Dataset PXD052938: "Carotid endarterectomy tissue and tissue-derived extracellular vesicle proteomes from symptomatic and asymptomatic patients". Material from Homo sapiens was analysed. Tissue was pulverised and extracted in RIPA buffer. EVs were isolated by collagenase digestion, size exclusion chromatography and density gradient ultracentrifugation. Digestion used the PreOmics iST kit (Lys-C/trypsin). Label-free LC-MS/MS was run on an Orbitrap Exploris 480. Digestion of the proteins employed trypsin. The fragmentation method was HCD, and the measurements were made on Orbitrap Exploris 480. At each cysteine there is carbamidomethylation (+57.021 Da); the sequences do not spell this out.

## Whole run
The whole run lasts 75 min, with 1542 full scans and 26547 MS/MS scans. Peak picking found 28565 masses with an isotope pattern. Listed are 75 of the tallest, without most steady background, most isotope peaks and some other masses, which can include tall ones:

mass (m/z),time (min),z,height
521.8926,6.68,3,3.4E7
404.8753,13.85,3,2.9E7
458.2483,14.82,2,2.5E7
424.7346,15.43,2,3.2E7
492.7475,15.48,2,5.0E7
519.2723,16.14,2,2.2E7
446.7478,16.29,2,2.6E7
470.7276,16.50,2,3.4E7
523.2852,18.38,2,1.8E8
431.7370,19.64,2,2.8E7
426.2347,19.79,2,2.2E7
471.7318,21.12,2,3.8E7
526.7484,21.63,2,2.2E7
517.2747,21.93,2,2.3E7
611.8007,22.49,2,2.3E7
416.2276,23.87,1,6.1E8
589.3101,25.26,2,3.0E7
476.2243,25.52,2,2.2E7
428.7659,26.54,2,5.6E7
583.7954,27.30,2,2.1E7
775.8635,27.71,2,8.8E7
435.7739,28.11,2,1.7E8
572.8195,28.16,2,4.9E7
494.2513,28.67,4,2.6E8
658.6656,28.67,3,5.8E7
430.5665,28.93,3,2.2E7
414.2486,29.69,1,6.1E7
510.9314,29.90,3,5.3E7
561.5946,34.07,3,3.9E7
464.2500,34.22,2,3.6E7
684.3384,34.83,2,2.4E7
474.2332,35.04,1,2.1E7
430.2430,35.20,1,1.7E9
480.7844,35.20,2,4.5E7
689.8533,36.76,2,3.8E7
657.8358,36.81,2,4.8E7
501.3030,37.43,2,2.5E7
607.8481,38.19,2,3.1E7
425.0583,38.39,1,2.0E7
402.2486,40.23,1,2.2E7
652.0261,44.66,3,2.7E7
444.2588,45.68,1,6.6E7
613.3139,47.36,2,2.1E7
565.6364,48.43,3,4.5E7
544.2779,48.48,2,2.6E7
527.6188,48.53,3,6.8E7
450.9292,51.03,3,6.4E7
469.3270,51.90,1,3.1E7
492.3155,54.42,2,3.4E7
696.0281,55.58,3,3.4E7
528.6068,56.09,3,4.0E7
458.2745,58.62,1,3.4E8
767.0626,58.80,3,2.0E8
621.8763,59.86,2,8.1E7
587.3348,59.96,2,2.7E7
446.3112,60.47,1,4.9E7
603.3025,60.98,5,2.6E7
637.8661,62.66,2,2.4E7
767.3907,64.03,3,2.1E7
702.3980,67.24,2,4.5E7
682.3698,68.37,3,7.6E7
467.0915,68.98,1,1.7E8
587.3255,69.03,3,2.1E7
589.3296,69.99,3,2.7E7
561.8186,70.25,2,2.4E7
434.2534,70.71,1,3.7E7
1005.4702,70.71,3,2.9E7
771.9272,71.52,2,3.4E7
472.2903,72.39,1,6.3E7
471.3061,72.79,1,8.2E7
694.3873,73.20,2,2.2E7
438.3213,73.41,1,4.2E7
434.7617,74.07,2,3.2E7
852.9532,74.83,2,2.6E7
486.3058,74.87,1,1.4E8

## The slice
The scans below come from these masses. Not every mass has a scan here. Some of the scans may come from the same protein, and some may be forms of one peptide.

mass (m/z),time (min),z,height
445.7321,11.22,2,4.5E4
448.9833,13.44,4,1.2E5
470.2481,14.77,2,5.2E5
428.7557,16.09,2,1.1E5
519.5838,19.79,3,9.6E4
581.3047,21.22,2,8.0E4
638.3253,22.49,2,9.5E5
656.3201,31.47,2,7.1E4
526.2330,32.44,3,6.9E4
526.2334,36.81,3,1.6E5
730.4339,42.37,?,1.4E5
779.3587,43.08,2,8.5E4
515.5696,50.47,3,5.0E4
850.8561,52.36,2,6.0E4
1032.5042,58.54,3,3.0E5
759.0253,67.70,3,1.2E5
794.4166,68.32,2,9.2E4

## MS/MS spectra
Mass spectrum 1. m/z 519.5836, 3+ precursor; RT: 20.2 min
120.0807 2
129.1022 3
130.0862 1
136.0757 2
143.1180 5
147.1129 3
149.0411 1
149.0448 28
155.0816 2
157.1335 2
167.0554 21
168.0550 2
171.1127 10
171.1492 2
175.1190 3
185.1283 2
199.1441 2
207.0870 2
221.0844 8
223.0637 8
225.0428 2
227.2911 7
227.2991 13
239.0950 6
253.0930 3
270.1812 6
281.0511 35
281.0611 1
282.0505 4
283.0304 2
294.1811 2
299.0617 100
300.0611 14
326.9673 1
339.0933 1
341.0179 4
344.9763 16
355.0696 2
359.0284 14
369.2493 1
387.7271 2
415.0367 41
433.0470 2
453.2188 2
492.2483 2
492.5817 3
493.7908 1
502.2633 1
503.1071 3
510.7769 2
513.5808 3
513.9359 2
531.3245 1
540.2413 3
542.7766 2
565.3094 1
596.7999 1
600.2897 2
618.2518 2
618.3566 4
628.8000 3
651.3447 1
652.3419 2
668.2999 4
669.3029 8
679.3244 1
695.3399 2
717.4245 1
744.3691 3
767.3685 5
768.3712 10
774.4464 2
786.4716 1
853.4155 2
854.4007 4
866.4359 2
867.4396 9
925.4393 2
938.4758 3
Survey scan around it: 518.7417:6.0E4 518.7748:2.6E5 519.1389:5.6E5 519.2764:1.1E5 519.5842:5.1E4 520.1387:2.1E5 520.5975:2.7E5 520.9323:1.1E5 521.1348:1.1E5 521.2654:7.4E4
Peak annotations:
147.1129 y1
531.3245 y4
618.3566 y5
717.4245 y6
774.4464 y7
387.7271 y7^2
542.7766 y9^2
600.2897 y10^2
628.8000 y11^2
679.3244 y12^2
453.2188 y12^3
129.1022 y1-H2O
130.0862 y1-NH3
510.7769 y9-CH4SO^2
596.7999 y11-CH4SO^2
618.2518 b6-H2O
513.5808 precursor-H2O^3
136.0757 immonium Y
Assignment: QATGDYM[Oxidation]GVSLRDK
Estimated confidence: 90%
Protein: Laminin subunit alpha-5 (LAMA5, O15230)
Probable co-eluting peptide: VAVVQYSDR, charge 2, m/z 518.77; its peaks: b2 171.1127, y1 175.1190, b3 270.1812, b4 369.2493, y4 540.2413, y5 668.2999, y6 767.3685, y7 866.4359

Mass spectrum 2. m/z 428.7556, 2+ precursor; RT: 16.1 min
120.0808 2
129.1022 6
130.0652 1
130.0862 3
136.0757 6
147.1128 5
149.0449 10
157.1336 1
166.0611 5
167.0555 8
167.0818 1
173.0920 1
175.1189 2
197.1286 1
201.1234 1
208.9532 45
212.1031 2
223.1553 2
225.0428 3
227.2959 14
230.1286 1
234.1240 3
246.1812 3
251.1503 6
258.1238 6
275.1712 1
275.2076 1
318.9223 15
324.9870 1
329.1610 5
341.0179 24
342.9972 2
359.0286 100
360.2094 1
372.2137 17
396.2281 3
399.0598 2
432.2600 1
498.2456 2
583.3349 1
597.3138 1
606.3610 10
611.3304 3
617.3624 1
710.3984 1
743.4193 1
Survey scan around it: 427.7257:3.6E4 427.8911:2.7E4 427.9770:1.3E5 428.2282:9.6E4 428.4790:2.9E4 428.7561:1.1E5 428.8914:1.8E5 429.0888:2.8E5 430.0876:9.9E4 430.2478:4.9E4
Peak annotations:
147.1128 y1
246.1812 y2
275.1712 y5^2
606.3610 y6
743.4193 y7
372.2137 y7^2
251.1503 b2
611.3304 b6
710.3984 b7
129.1022 y1-H2O
130.0862 y1-NH3
432.2600 y4-H2O
223.1553 a2
583.3349 a6
120.0808 immonium F
Assignment: IHGVGFVK
Estimated confidence: 99%
Protein: Anoctamin-1 (ANO1, Q5XXA6)

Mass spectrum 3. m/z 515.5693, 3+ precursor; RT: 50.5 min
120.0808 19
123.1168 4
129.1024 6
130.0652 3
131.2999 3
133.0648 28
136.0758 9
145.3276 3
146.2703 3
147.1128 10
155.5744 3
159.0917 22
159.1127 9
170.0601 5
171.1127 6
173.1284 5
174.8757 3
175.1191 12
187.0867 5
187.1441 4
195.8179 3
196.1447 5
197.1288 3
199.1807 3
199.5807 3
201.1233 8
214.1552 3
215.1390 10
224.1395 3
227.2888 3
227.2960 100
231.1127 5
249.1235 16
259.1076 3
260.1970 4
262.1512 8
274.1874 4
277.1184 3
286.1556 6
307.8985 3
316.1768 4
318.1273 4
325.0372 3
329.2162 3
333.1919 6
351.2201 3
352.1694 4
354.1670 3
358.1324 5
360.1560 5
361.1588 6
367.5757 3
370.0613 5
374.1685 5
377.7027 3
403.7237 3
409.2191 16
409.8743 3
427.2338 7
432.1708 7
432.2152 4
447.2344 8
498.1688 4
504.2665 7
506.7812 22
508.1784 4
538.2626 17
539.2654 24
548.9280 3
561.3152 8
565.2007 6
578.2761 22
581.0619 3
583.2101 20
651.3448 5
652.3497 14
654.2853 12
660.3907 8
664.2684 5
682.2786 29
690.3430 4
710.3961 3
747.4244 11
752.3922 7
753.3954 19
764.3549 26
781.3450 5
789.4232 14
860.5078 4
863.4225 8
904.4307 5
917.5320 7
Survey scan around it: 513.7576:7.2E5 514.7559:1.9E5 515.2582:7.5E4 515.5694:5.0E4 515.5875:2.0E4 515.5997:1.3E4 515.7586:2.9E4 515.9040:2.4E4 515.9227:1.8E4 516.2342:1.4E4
Peak annotations:
147.1128 y1
333.1919 y2
447.2344 y3
578.2761 y4
764.3549 y5
863.4225 y6
432.2152 y6^2
583.2101 b6
682.2786 b7
781.3450 b8
129.1024 y1-H2O
374.1685 y5-NH3^2
508.1784 b5-H2O
565.2007 b6-H2O
664.2684 b7-H2O
654.2853 a7
432.1708 WMN internal
159.0917 immonium W
Assignment: HGTDDGVVWMNWK
Estimated confidence: 99%
Protein: Fibrinogen beta chain (FGB, P02675)
Probable co-eluting peptide: EFTLEFSR, charge 2, m/z 514.76; its peaks: y1 175.1191, y2 262.1512, b2 277.1184, y3 409.2191, y4 538.2626, y5 651.3448, y6 752.3922

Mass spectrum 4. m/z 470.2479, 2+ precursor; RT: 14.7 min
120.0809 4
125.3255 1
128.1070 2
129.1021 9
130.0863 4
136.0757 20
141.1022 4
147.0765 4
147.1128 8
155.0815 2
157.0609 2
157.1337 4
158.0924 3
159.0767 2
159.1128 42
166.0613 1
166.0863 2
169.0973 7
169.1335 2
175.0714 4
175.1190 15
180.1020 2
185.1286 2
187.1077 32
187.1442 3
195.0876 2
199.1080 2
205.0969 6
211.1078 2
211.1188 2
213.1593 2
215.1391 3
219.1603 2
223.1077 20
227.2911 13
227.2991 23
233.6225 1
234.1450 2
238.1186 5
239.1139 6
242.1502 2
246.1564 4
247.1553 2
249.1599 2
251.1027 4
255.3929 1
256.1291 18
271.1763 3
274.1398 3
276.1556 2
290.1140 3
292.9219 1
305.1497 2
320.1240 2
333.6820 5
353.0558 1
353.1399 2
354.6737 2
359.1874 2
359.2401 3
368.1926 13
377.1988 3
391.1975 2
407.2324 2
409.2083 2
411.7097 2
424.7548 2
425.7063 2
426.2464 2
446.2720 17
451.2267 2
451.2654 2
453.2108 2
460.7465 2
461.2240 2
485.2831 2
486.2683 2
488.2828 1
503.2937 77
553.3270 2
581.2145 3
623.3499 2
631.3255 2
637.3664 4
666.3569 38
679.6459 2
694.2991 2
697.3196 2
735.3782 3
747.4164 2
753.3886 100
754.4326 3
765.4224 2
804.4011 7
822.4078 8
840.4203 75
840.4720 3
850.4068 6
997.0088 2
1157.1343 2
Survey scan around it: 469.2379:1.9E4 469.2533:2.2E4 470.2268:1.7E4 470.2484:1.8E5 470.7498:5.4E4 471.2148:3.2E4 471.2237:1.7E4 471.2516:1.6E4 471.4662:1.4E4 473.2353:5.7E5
Peak annotations:
175.1190 y1
446.2720 y4
503.2937 y5
666.3569 y6
333.6820 y6^2
753.3886 y7
377.1988 y7^2
840.4203 y8
187.1077 b2
274.1398 b3
158.0924 y1-NH3
271.1763 y2-NH3
485.2831 y5-H2O
486.2683 y5-NH3
735.3782 y7-H2O
368.1926 y7-H2O^2
822.4078 y8-H2O
411.7097 y8-H2O^2
169.0973 b2-H2O
256.1291 b3-H2O
159.1128 a2
147.0765 SS-CO internal
157.0609 SS-H2O internal
159.0767 GT internal
175.0714 SS internal
187.1442 TL-CO internal
215.1391 TL internal
223.1077 SY-CO internal
251.1027 SY internal
136.0757 immonium Y
Assignment: VSSYGGTLR
Estimated confidence: 99%
Protein: Laminin subunit alpha-5 (LAMA5, O15230)

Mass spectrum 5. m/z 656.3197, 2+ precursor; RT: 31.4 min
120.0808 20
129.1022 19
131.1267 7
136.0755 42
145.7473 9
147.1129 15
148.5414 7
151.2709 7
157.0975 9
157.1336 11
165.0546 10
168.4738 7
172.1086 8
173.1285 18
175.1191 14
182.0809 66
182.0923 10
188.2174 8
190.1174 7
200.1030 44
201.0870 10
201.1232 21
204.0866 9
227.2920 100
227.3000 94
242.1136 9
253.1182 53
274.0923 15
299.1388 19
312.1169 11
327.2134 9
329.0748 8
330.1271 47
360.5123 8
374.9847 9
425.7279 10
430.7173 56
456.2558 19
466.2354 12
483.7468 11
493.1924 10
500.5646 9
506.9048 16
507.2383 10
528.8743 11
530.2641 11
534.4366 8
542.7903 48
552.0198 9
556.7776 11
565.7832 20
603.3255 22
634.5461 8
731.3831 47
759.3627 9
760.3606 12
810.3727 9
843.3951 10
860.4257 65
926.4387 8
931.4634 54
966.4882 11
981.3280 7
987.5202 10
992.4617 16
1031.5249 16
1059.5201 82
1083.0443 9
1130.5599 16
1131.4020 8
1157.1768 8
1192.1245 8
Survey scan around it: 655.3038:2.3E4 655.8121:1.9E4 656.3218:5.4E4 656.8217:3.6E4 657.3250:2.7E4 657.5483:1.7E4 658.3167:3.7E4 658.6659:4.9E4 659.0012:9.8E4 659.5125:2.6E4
Peak annotations:
182.0809 y1
253.1182 y2
327.2134 b3
456.2558 b4
603.3255 b5
731.3831 b6
860.4257 b7
430.7173 b7^2
931.4634 b8
466.2354 b8^2
1059.5201 b9
530.2641 b9^2
1130.5599 b10
565.7832 b10^2
843.3951 b7-NH3
556.7776 b10-H2O^2
1031.5249 a9
172.1086 AQ-CO internal
200.1030 AQ internal
201.0870 EA internal
120.0808 immonium F
136.0755 immonium Y
Assignment: RAVEFQEAQAY
Estimated confidence: 99%
Protein: Ras-related protein Rab-5C (RAB5C, P51148)

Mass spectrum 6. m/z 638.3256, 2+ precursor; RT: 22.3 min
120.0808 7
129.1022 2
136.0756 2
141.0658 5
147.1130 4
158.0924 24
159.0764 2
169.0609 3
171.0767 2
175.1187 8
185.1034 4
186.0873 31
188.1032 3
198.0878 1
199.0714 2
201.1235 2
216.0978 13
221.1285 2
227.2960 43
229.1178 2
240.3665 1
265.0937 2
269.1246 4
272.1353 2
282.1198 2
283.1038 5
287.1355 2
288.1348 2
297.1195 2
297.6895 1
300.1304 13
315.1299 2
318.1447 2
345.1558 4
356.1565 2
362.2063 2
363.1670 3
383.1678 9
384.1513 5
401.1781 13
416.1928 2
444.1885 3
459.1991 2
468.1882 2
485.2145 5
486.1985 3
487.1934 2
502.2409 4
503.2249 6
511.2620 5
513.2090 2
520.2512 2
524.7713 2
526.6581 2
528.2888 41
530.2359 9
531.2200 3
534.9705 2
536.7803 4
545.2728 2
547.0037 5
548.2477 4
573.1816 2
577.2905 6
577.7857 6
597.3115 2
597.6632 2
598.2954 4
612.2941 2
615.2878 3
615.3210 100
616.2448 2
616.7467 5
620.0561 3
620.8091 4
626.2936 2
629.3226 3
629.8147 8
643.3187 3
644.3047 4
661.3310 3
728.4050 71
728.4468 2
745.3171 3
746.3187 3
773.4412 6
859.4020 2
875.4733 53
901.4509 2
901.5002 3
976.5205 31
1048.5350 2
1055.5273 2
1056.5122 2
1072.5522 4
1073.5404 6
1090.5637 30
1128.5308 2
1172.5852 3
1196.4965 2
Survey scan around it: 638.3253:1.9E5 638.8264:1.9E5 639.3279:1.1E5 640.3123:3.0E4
Peak annotations:
175.1187 y1
528.2888 y4
615.3210 y5
728.4050 y6
875.4733 y7
976.5205 y8
1090.5637 y9
186.0873 b2
300.1304 b3
401.1781 b4
548.2477 b5
661.3310 b6
511.2620 y4-NH3
597.3115 y5-H2O
598.2954 y5-NH3
1072.5522 y9-H2O
1073.5404 y9-NH3
536.7803 y9-H2O^2
169.0609 b2-NH3
282.1198 b3-H2O
283.1038 b3-NH3
383.1678 b4-H2O
384.1513 b4-NH3
530.2359 b5-H2O
531.2200 b5-NH3
643.3187 b6-H2O
644.3047 b6-NH3
158.0924 a2
272.1353 a3
520.2512 a5
629.3226 precursor-H2O^2
629.8147 precursor-NH3^2
188.1032 NT-CO internal
198.0878 NT-H2O internal
201.1235 IS internal
216.0978 NT internal
269.1246 ANT-H2O internal
287.1355 ANT internal
345.1558 NTF-H2O internal
362.2063 TFI internal
363.1670 NTF internal
120.0808 immonium F
Assignment: NANTFISPQQR
Estimated confidence: 99%
Protein: Matrix Gla protein (MGP, P08493)

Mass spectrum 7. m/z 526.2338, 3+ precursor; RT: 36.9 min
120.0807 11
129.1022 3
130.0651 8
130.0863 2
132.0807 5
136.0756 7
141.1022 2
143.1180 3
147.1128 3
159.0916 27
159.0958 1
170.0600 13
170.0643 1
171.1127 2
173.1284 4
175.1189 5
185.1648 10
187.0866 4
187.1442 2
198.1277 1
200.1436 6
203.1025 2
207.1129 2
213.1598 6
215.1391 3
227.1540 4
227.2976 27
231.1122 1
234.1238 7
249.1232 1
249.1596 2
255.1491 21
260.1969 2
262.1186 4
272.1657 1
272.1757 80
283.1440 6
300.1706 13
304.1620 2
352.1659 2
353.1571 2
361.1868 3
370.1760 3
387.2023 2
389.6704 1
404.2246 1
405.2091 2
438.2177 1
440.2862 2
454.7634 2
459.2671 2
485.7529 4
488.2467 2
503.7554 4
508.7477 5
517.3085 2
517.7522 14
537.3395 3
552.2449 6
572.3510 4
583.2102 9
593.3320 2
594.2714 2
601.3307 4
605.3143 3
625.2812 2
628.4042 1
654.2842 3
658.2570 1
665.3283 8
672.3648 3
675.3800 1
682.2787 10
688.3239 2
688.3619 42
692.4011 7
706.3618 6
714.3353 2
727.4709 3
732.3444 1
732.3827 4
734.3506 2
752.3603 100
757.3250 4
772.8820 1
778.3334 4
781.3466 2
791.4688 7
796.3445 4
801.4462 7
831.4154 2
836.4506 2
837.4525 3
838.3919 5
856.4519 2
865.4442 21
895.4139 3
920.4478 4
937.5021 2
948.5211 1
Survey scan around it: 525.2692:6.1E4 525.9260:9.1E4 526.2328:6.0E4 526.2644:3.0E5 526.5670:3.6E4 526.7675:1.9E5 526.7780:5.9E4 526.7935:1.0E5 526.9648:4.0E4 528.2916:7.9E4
Peak annotations:
147.1128 y1
594.2714 y4
796.3445 y5
895.4139 y6
583.2102 b6
682.2787 b7
781.3466 b8
129.1022 y1-H2O
130.0863 y1-NH3
732.3444 y5-CH4SO
831.4154 y6-CH4SO
654.2842 a7
159.0916 immonium W
Assignment: HGTDDGVVW[Oxidation]M[Oxidation]NWK
Estimated confidence: 35%
Protein: Fibrinogen beta chain (FGB, P02675), if the peptide is right

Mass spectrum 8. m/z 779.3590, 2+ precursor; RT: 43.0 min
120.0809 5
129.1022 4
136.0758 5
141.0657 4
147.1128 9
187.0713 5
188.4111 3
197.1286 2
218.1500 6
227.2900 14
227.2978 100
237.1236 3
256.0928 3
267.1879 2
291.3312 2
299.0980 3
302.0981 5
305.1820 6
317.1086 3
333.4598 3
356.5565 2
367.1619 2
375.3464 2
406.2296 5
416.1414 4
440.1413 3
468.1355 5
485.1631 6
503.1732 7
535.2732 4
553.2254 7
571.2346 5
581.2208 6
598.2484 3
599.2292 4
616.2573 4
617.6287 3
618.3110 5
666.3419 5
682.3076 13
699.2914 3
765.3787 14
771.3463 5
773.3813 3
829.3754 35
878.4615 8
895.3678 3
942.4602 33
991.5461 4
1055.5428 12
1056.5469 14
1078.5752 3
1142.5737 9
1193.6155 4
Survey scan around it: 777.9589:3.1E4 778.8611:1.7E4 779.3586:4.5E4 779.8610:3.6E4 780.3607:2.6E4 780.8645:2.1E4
Peak annotations:
147.1128 y1
218.1500 y2
305.1820 y3
406.2296 y4
535.2732 y5
682.3076 y6
829.3754 y7
942.4602 y8
1055.5428 y9
1142.5737 y10
187.0713 b2
302.0981 b3
416.1414 b4
503.1732 b5
616.2573 b6
129.1022 y1-H2O
618.3110 y6-CH4SO
765.3787 y7-CH4SO
878.4615 y8-CH4SO
991.5461 y9-CH4SO
1078.5752 y10-CH4SO
485.1631 b5-H2O
598.2484 b6-H2O
599.2292 b6-NH3
299.0980 DNS-H2O internal
317.1086 DNS internal
120.0809 immonium F
1056.5469 y9 M+1
Assignment: ADDNSLLFM[Oxidation]ETSAK
Estimated confidence: 99%
Protein: Ras-related protein Rab-5C (RAB5C, P51148) (or a close relative)

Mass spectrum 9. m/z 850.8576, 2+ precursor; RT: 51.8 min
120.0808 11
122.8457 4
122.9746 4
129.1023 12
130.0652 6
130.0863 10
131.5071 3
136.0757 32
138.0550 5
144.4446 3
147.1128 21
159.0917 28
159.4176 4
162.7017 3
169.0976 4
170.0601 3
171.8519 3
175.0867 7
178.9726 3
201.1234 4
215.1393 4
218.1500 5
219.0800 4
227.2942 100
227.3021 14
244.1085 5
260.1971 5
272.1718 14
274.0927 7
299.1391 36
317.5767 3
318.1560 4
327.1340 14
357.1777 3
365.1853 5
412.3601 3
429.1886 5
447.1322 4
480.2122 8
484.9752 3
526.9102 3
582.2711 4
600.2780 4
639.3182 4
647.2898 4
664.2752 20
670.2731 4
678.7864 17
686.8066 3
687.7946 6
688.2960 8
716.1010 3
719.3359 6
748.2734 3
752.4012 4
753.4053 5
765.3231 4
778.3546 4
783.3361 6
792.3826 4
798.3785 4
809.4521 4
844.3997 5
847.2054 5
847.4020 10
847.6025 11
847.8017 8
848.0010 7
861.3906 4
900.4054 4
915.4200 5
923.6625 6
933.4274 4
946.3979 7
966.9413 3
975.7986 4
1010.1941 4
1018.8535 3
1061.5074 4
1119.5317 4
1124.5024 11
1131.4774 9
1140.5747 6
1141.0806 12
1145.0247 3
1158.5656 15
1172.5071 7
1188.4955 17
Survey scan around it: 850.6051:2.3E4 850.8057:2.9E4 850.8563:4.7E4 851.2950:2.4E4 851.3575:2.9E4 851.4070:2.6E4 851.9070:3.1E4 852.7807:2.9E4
Peak annotations:
147.1128 y1
218.1500 y2
365.1853 y3
480.2122 y4
783.3361 y6
946.3979 y7
1131.4774 y9
1188.4955 y10
687.7946 y11^2
327.1340 b2
129.1023 y1-H2O
130.0863 y1-NH3
201.1234 y2-NH3
664.2752 y5-H2O
719.3359 y6-CH4SO
765.3231 y6-H2O
1124.5024 y10-CH4SO
678.7864 y11-H2O^2
299.1391 a2
429.1886 WGGQ internal
136.0757 immonium Y
159.0917 immonium W
688.2960 y11^2 M+1
Assignment: YYWGGQYTW[Oxidation]DM[Oxidation]AK
Estimated confidence: 75%
Protein: Fibrinogen beta chain (FGB, P02675), if the peptide is right

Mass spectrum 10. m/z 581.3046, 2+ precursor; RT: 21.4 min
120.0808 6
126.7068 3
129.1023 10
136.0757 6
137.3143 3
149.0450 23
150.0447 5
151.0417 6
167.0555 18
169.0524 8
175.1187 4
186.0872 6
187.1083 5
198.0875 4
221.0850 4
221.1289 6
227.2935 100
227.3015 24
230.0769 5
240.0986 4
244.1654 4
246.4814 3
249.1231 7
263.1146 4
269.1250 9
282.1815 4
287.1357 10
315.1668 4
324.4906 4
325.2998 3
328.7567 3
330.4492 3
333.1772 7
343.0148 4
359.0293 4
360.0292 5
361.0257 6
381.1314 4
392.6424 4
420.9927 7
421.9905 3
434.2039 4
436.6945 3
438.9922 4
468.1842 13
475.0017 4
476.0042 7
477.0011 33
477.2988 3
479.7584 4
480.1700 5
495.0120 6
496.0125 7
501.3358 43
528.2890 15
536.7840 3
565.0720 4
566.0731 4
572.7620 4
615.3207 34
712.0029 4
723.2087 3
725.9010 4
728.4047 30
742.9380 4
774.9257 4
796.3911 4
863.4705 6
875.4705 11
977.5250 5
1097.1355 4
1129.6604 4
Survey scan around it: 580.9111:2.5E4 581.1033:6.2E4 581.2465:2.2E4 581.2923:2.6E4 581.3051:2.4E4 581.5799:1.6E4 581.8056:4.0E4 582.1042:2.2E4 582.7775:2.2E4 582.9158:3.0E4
Against scan 6, this peptide measures about 114.04 Da lighter. Recurring here: that scan's y1, y4, y5, y6 and y7. Moved by the same mass: that scan's b3 to 186.0872 (b2 here), b4 to 287.1357 (b3 here), b5 to 434.2039 (b4 here).
Peak annotations:
175.1187 y1
528.2890 y4
615.3207 y5
728.4047 y6
875.4705 y7
186.0872 b2
287.1357 b3
434.2039 b4
479.7584 y8-H2O^2
536.7840 y9-H2O^2
269.1250 b3-H2O
120.0808 immonium F
Assignment: ANTFISPQQR
Estimated confidence: 99%
Protein: Matrix Gla protein (MGP, P08493)

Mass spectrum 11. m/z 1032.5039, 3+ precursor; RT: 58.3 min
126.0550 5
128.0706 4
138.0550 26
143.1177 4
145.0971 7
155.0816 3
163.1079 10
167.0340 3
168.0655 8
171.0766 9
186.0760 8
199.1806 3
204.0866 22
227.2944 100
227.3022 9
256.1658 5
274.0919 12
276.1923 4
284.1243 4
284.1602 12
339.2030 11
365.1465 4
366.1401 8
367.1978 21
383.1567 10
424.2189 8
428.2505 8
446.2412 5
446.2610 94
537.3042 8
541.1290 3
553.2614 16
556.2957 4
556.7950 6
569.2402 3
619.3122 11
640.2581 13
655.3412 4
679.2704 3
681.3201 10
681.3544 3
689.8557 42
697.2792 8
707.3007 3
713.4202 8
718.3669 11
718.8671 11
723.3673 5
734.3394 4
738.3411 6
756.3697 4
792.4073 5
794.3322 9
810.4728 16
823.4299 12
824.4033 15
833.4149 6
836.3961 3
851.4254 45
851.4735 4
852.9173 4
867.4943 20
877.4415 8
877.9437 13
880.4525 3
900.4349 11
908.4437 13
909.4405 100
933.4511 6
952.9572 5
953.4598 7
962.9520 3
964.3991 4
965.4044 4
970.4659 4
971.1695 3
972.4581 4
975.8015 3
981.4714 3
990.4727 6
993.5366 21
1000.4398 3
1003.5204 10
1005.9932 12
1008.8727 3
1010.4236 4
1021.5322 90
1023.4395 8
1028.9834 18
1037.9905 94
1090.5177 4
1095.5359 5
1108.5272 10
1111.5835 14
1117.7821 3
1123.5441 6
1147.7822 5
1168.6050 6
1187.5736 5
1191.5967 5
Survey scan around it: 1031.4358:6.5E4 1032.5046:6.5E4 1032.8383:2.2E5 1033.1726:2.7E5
Peak annotations: none made
Assignment: not identified

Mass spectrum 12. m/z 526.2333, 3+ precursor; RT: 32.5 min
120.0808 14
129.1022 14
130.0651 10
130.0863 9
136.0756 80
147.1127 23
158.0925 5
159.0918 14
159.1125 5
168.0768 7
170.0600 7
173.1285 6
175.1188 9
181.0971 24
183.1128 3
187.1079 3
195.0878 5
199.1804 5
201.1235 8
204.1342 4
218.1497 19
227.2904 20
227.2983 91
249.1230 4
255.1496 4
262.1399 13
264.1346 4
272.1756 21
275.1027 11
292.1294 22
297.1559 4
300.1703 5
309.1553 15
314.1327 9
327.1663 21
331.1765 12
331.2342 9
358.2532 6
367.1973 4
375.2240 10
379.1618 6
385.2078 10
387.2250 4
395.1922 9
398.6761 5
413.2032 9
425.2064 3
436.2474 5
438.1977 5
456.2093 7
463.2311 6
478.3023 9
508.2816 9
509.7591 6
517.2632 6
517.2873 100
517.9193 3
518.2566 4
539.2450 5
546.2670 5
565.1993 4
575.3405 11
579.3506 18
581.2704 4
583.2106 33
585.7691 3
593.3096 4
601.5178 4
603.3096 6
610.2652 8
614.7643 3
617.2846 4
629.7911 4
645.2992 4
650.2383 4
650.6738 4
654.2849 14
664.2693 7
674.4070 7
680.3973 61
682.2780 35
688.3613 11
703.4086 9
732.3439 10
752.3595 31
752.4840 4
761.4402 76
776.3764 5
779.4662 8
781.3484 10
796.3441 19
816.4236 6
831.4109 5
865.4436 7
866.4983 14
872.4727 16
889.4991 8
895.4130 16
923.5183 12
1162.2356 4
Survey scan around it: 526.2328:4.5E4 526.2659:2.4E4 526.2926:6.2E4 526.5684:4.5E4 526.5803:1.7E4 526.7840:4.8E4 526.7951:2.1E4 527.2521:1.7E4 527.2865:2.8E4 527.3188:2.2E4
Against scan 3, this peptide measures about 31.99 Da heavier. Recurring here: scan 3's b6, b7, b8 and y1. Moved by the same mass: scan 3's y4 to 610.2652, y5 to 796.3441, y6 to 895.4130.
Peak annotations:
147.1127 y1
463.2311 y3
610.2652 y4
796.3441 y5
398.6761 y5^2
895.4130 y6
195.0878 b2
583.2106 b6
682.2780 b7
781.3484 b8
129.1022 y1-H2O
130.0863 y1-NH3
331.1765 y2-H2O
546.2670 y4-CH4SO
732.3439 y5-CH4SO
831.4109 y6-CH4SO
565.1993 b6-H2O
664.2693 b7-H2O
654.2849 a7
159.0918 immonium W
Assignment: HGTDDGVVWM[Oxidation]NW[Oxidation]K
Estimated confidence: 75%
Protein: Fibrinogen beta chain (FGB, P02675), if the peptide is right

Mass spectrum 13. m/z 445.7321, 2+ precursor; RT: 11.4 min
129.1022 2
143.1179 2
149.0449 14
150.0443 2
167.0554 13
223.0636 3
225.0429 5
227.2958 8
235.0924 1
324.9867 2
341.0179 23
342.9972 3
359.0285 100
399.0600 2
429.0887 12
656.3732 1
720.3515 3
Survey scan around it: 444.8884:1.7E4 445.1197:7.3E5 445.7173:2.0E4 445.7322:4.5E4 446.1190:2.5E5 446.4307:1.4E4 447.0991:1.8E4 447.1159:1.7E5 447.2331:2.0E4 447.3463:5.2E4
Peak annotations:
235.0924 y2
720.3515 y6
656.3732 b6
143.1179 a2
Assignment: AVDRTLSE
Estimated confidence: 60%
Protein: Laminin subunit alpha-5 (LAMA5, O15230), if the peptide is right

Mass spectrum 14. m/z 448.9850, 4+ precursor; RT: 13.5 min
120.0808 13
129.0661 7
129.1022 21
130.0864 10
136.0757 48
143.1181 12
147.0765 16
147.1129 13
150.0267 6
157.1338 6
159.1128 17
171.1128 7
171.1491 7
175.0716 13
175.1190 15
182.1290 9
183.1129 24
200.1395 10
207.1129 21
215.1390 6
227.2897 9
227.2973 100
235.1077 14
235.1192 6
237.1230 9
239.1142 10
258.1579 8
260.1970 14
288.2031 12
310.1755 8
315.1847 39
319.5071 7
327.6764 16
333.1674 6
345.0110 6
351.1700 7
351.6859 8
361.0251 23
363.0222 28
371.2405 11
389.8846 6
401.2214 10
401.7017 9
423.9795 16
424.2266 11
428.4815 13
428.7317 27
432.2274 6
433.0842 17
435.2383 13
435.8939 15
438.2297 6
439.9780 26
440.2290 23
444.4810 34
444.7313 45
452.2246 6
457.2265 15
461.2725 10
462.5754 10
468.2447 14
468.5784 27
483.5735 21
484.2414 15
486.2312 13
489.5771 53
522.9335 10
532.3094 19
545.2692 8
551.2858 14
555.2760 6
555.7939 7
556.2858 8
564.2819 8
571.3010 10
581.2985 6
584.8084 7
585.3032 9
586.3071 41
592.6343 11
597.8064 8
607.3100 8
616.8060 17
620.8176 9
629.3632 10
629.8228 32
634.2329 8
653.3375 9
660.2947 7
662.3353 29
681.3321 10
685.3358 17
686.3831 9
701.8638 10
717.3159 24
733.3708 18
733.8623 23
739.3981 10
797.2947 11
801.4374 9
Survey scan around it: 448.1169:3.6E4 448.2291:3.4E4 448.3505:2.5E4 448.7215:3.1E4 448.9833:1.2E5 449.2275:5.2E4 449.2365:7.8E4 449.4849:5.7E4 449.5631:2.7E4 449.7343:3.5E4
Peak annotations:
175.1190 y1
288.2031 y2
435.2383 y3
564.2819 y4
333.1674 y5^2
616.8060 y10^2
685.3358 y11^2
457.2265 y11^3
733.8623 y12^2
489.5771 y12^3
371.2405 y3-CH4SO
584.8084 y10-CH4SO^2
653.3375 y11-CH4SO^2
701.8638 y12-CH4SO^2
310.1755 b3-NH3
555.7939 b10-H2O^2
556.2858 b10-NH3^2
200.1395 a2
444.4810 precursor-H2O^4
444.7313 precursor-NH3^4
Assignment: QVVPHERQPGTEM[Oxidation]LR
Estimated confidence: 98%
Protein: Laminin subunit alpha-5 (LAMA5, O15230)

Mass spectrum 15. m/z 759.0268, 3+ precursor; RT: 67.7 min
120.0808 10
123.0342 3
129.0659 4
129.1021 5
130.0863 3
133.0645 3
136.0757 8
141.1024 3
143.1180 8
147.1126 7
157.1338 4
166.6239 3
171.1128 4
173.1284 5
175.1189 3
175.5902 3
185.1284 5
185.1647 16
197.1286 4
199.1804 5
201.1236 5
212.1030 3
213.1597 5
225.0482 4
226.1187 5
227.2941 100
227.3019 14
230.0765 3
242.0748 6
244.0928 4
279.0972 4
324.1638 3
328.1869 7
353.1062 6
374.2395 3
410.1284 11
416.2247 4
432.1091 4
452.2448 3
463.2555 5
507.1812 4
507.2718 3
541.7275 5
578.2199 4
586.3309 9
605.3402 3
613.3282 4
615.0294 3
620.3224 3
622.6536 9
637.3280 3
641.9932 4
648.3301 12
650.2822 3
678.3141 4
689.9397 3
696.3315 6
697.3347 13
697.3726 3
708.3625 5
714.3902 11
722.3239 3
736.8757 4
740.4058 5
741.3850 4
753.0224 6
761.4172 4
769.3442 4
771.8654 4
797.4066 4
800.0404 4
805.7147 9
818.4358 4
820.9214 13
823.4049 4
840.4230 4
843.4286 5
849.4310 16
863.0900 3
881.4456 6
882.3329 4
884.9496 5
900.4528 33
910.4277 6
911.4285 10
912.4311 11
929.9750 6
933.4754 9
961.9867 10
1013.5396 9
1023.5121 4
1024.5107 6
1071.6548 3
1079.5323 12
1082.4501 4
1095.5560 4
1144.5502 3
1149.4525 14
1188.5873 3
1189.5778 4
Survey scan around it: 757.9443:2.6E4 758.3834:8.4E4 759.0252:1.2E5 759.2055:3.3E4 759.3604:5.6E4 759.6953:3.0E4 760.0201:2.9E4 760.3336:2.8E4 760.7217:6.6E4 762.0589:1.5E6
Peak annotations:
175.1189 y1
648.3301 y6
761.4172 y7
818.4358 y8
1079.5323 y11
244.0928 b2
1082.4501 b9
120.0808 immonium F
Assignment: QDLTSFNM[Oxidation]ELSSSGISADLSR at M+1
Estimated confidence: 50%
Protein: Integrin alpha-L (ITGAL, P20701), if the peptide is right

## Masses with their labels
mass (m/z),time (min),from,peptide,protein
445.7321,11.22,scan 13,AVDRTLSE (uncertain),"LAMA5, if the peptide is right"
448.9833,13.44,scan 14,QVVPHERQPGTEM[Oxidation]LR,LAMA5
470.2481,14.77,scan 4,VSSYGGTLR,LAMA5
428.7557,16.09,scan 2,IHGVGFVK,ANO1
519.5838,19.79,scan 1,QATGDYM[Oxidation]GVSLRDK,LAMA5
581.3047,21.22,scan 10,ANTFISPQQR,MGP
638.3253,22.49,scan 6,NANTFISPQQR,MGP
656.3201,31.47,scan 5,RAVEFQEAQAY,RAB5C
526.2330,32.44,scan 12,HGTDDGVVWM[Oxidation]NW[Oxidation]K (uncertain),"FGB, if the peptide is right"
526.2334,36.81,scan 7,HGTDDGVVW[Oxidation]M[Oxidation]NWK (only a guess),"FGB, if the peptide is right"
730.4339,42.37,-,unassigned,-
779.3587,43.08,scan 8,ADDNSLLFM[Oxidation]ETSAK,RAB5C (or a close relative)
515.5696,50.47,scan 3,HGTDDGVVWMNWK,FGB
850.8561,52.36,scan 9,YYWGGQYTW[Oxidation]DM[Oxidation]AK (uncertain),"FGB, if the peptide is right"
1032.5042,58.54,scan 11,unassigned,-
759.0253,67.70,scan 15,QDLTSFNM[Oxidation]ELSSSGISADLSR at M+1 (uncertain),"ITGAL, if the peptide is right"
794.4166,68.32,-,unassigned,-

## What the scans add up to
- Scans 1, 4 and 14: 3 peptides of Laminin subunit alpha-5 (LAMA5, O15230). These scans cover residues 1661-1675, 1705-1713 and 2789-2802 of its 3695 residues. Scan 13 may belong here too.
- Scans 5 and 8: 2 peptides of Ras-related protein Rab-5C (RAB5C, P51148). These scans cover residues 142-166 of its 216 residues. 1 of the peptides could also come from a close relative.
- Scans 6 and 10: 2 peptides of Matrix Gla protein (MGP, P08493). These scans cover residues 39-49 of its 103 residues.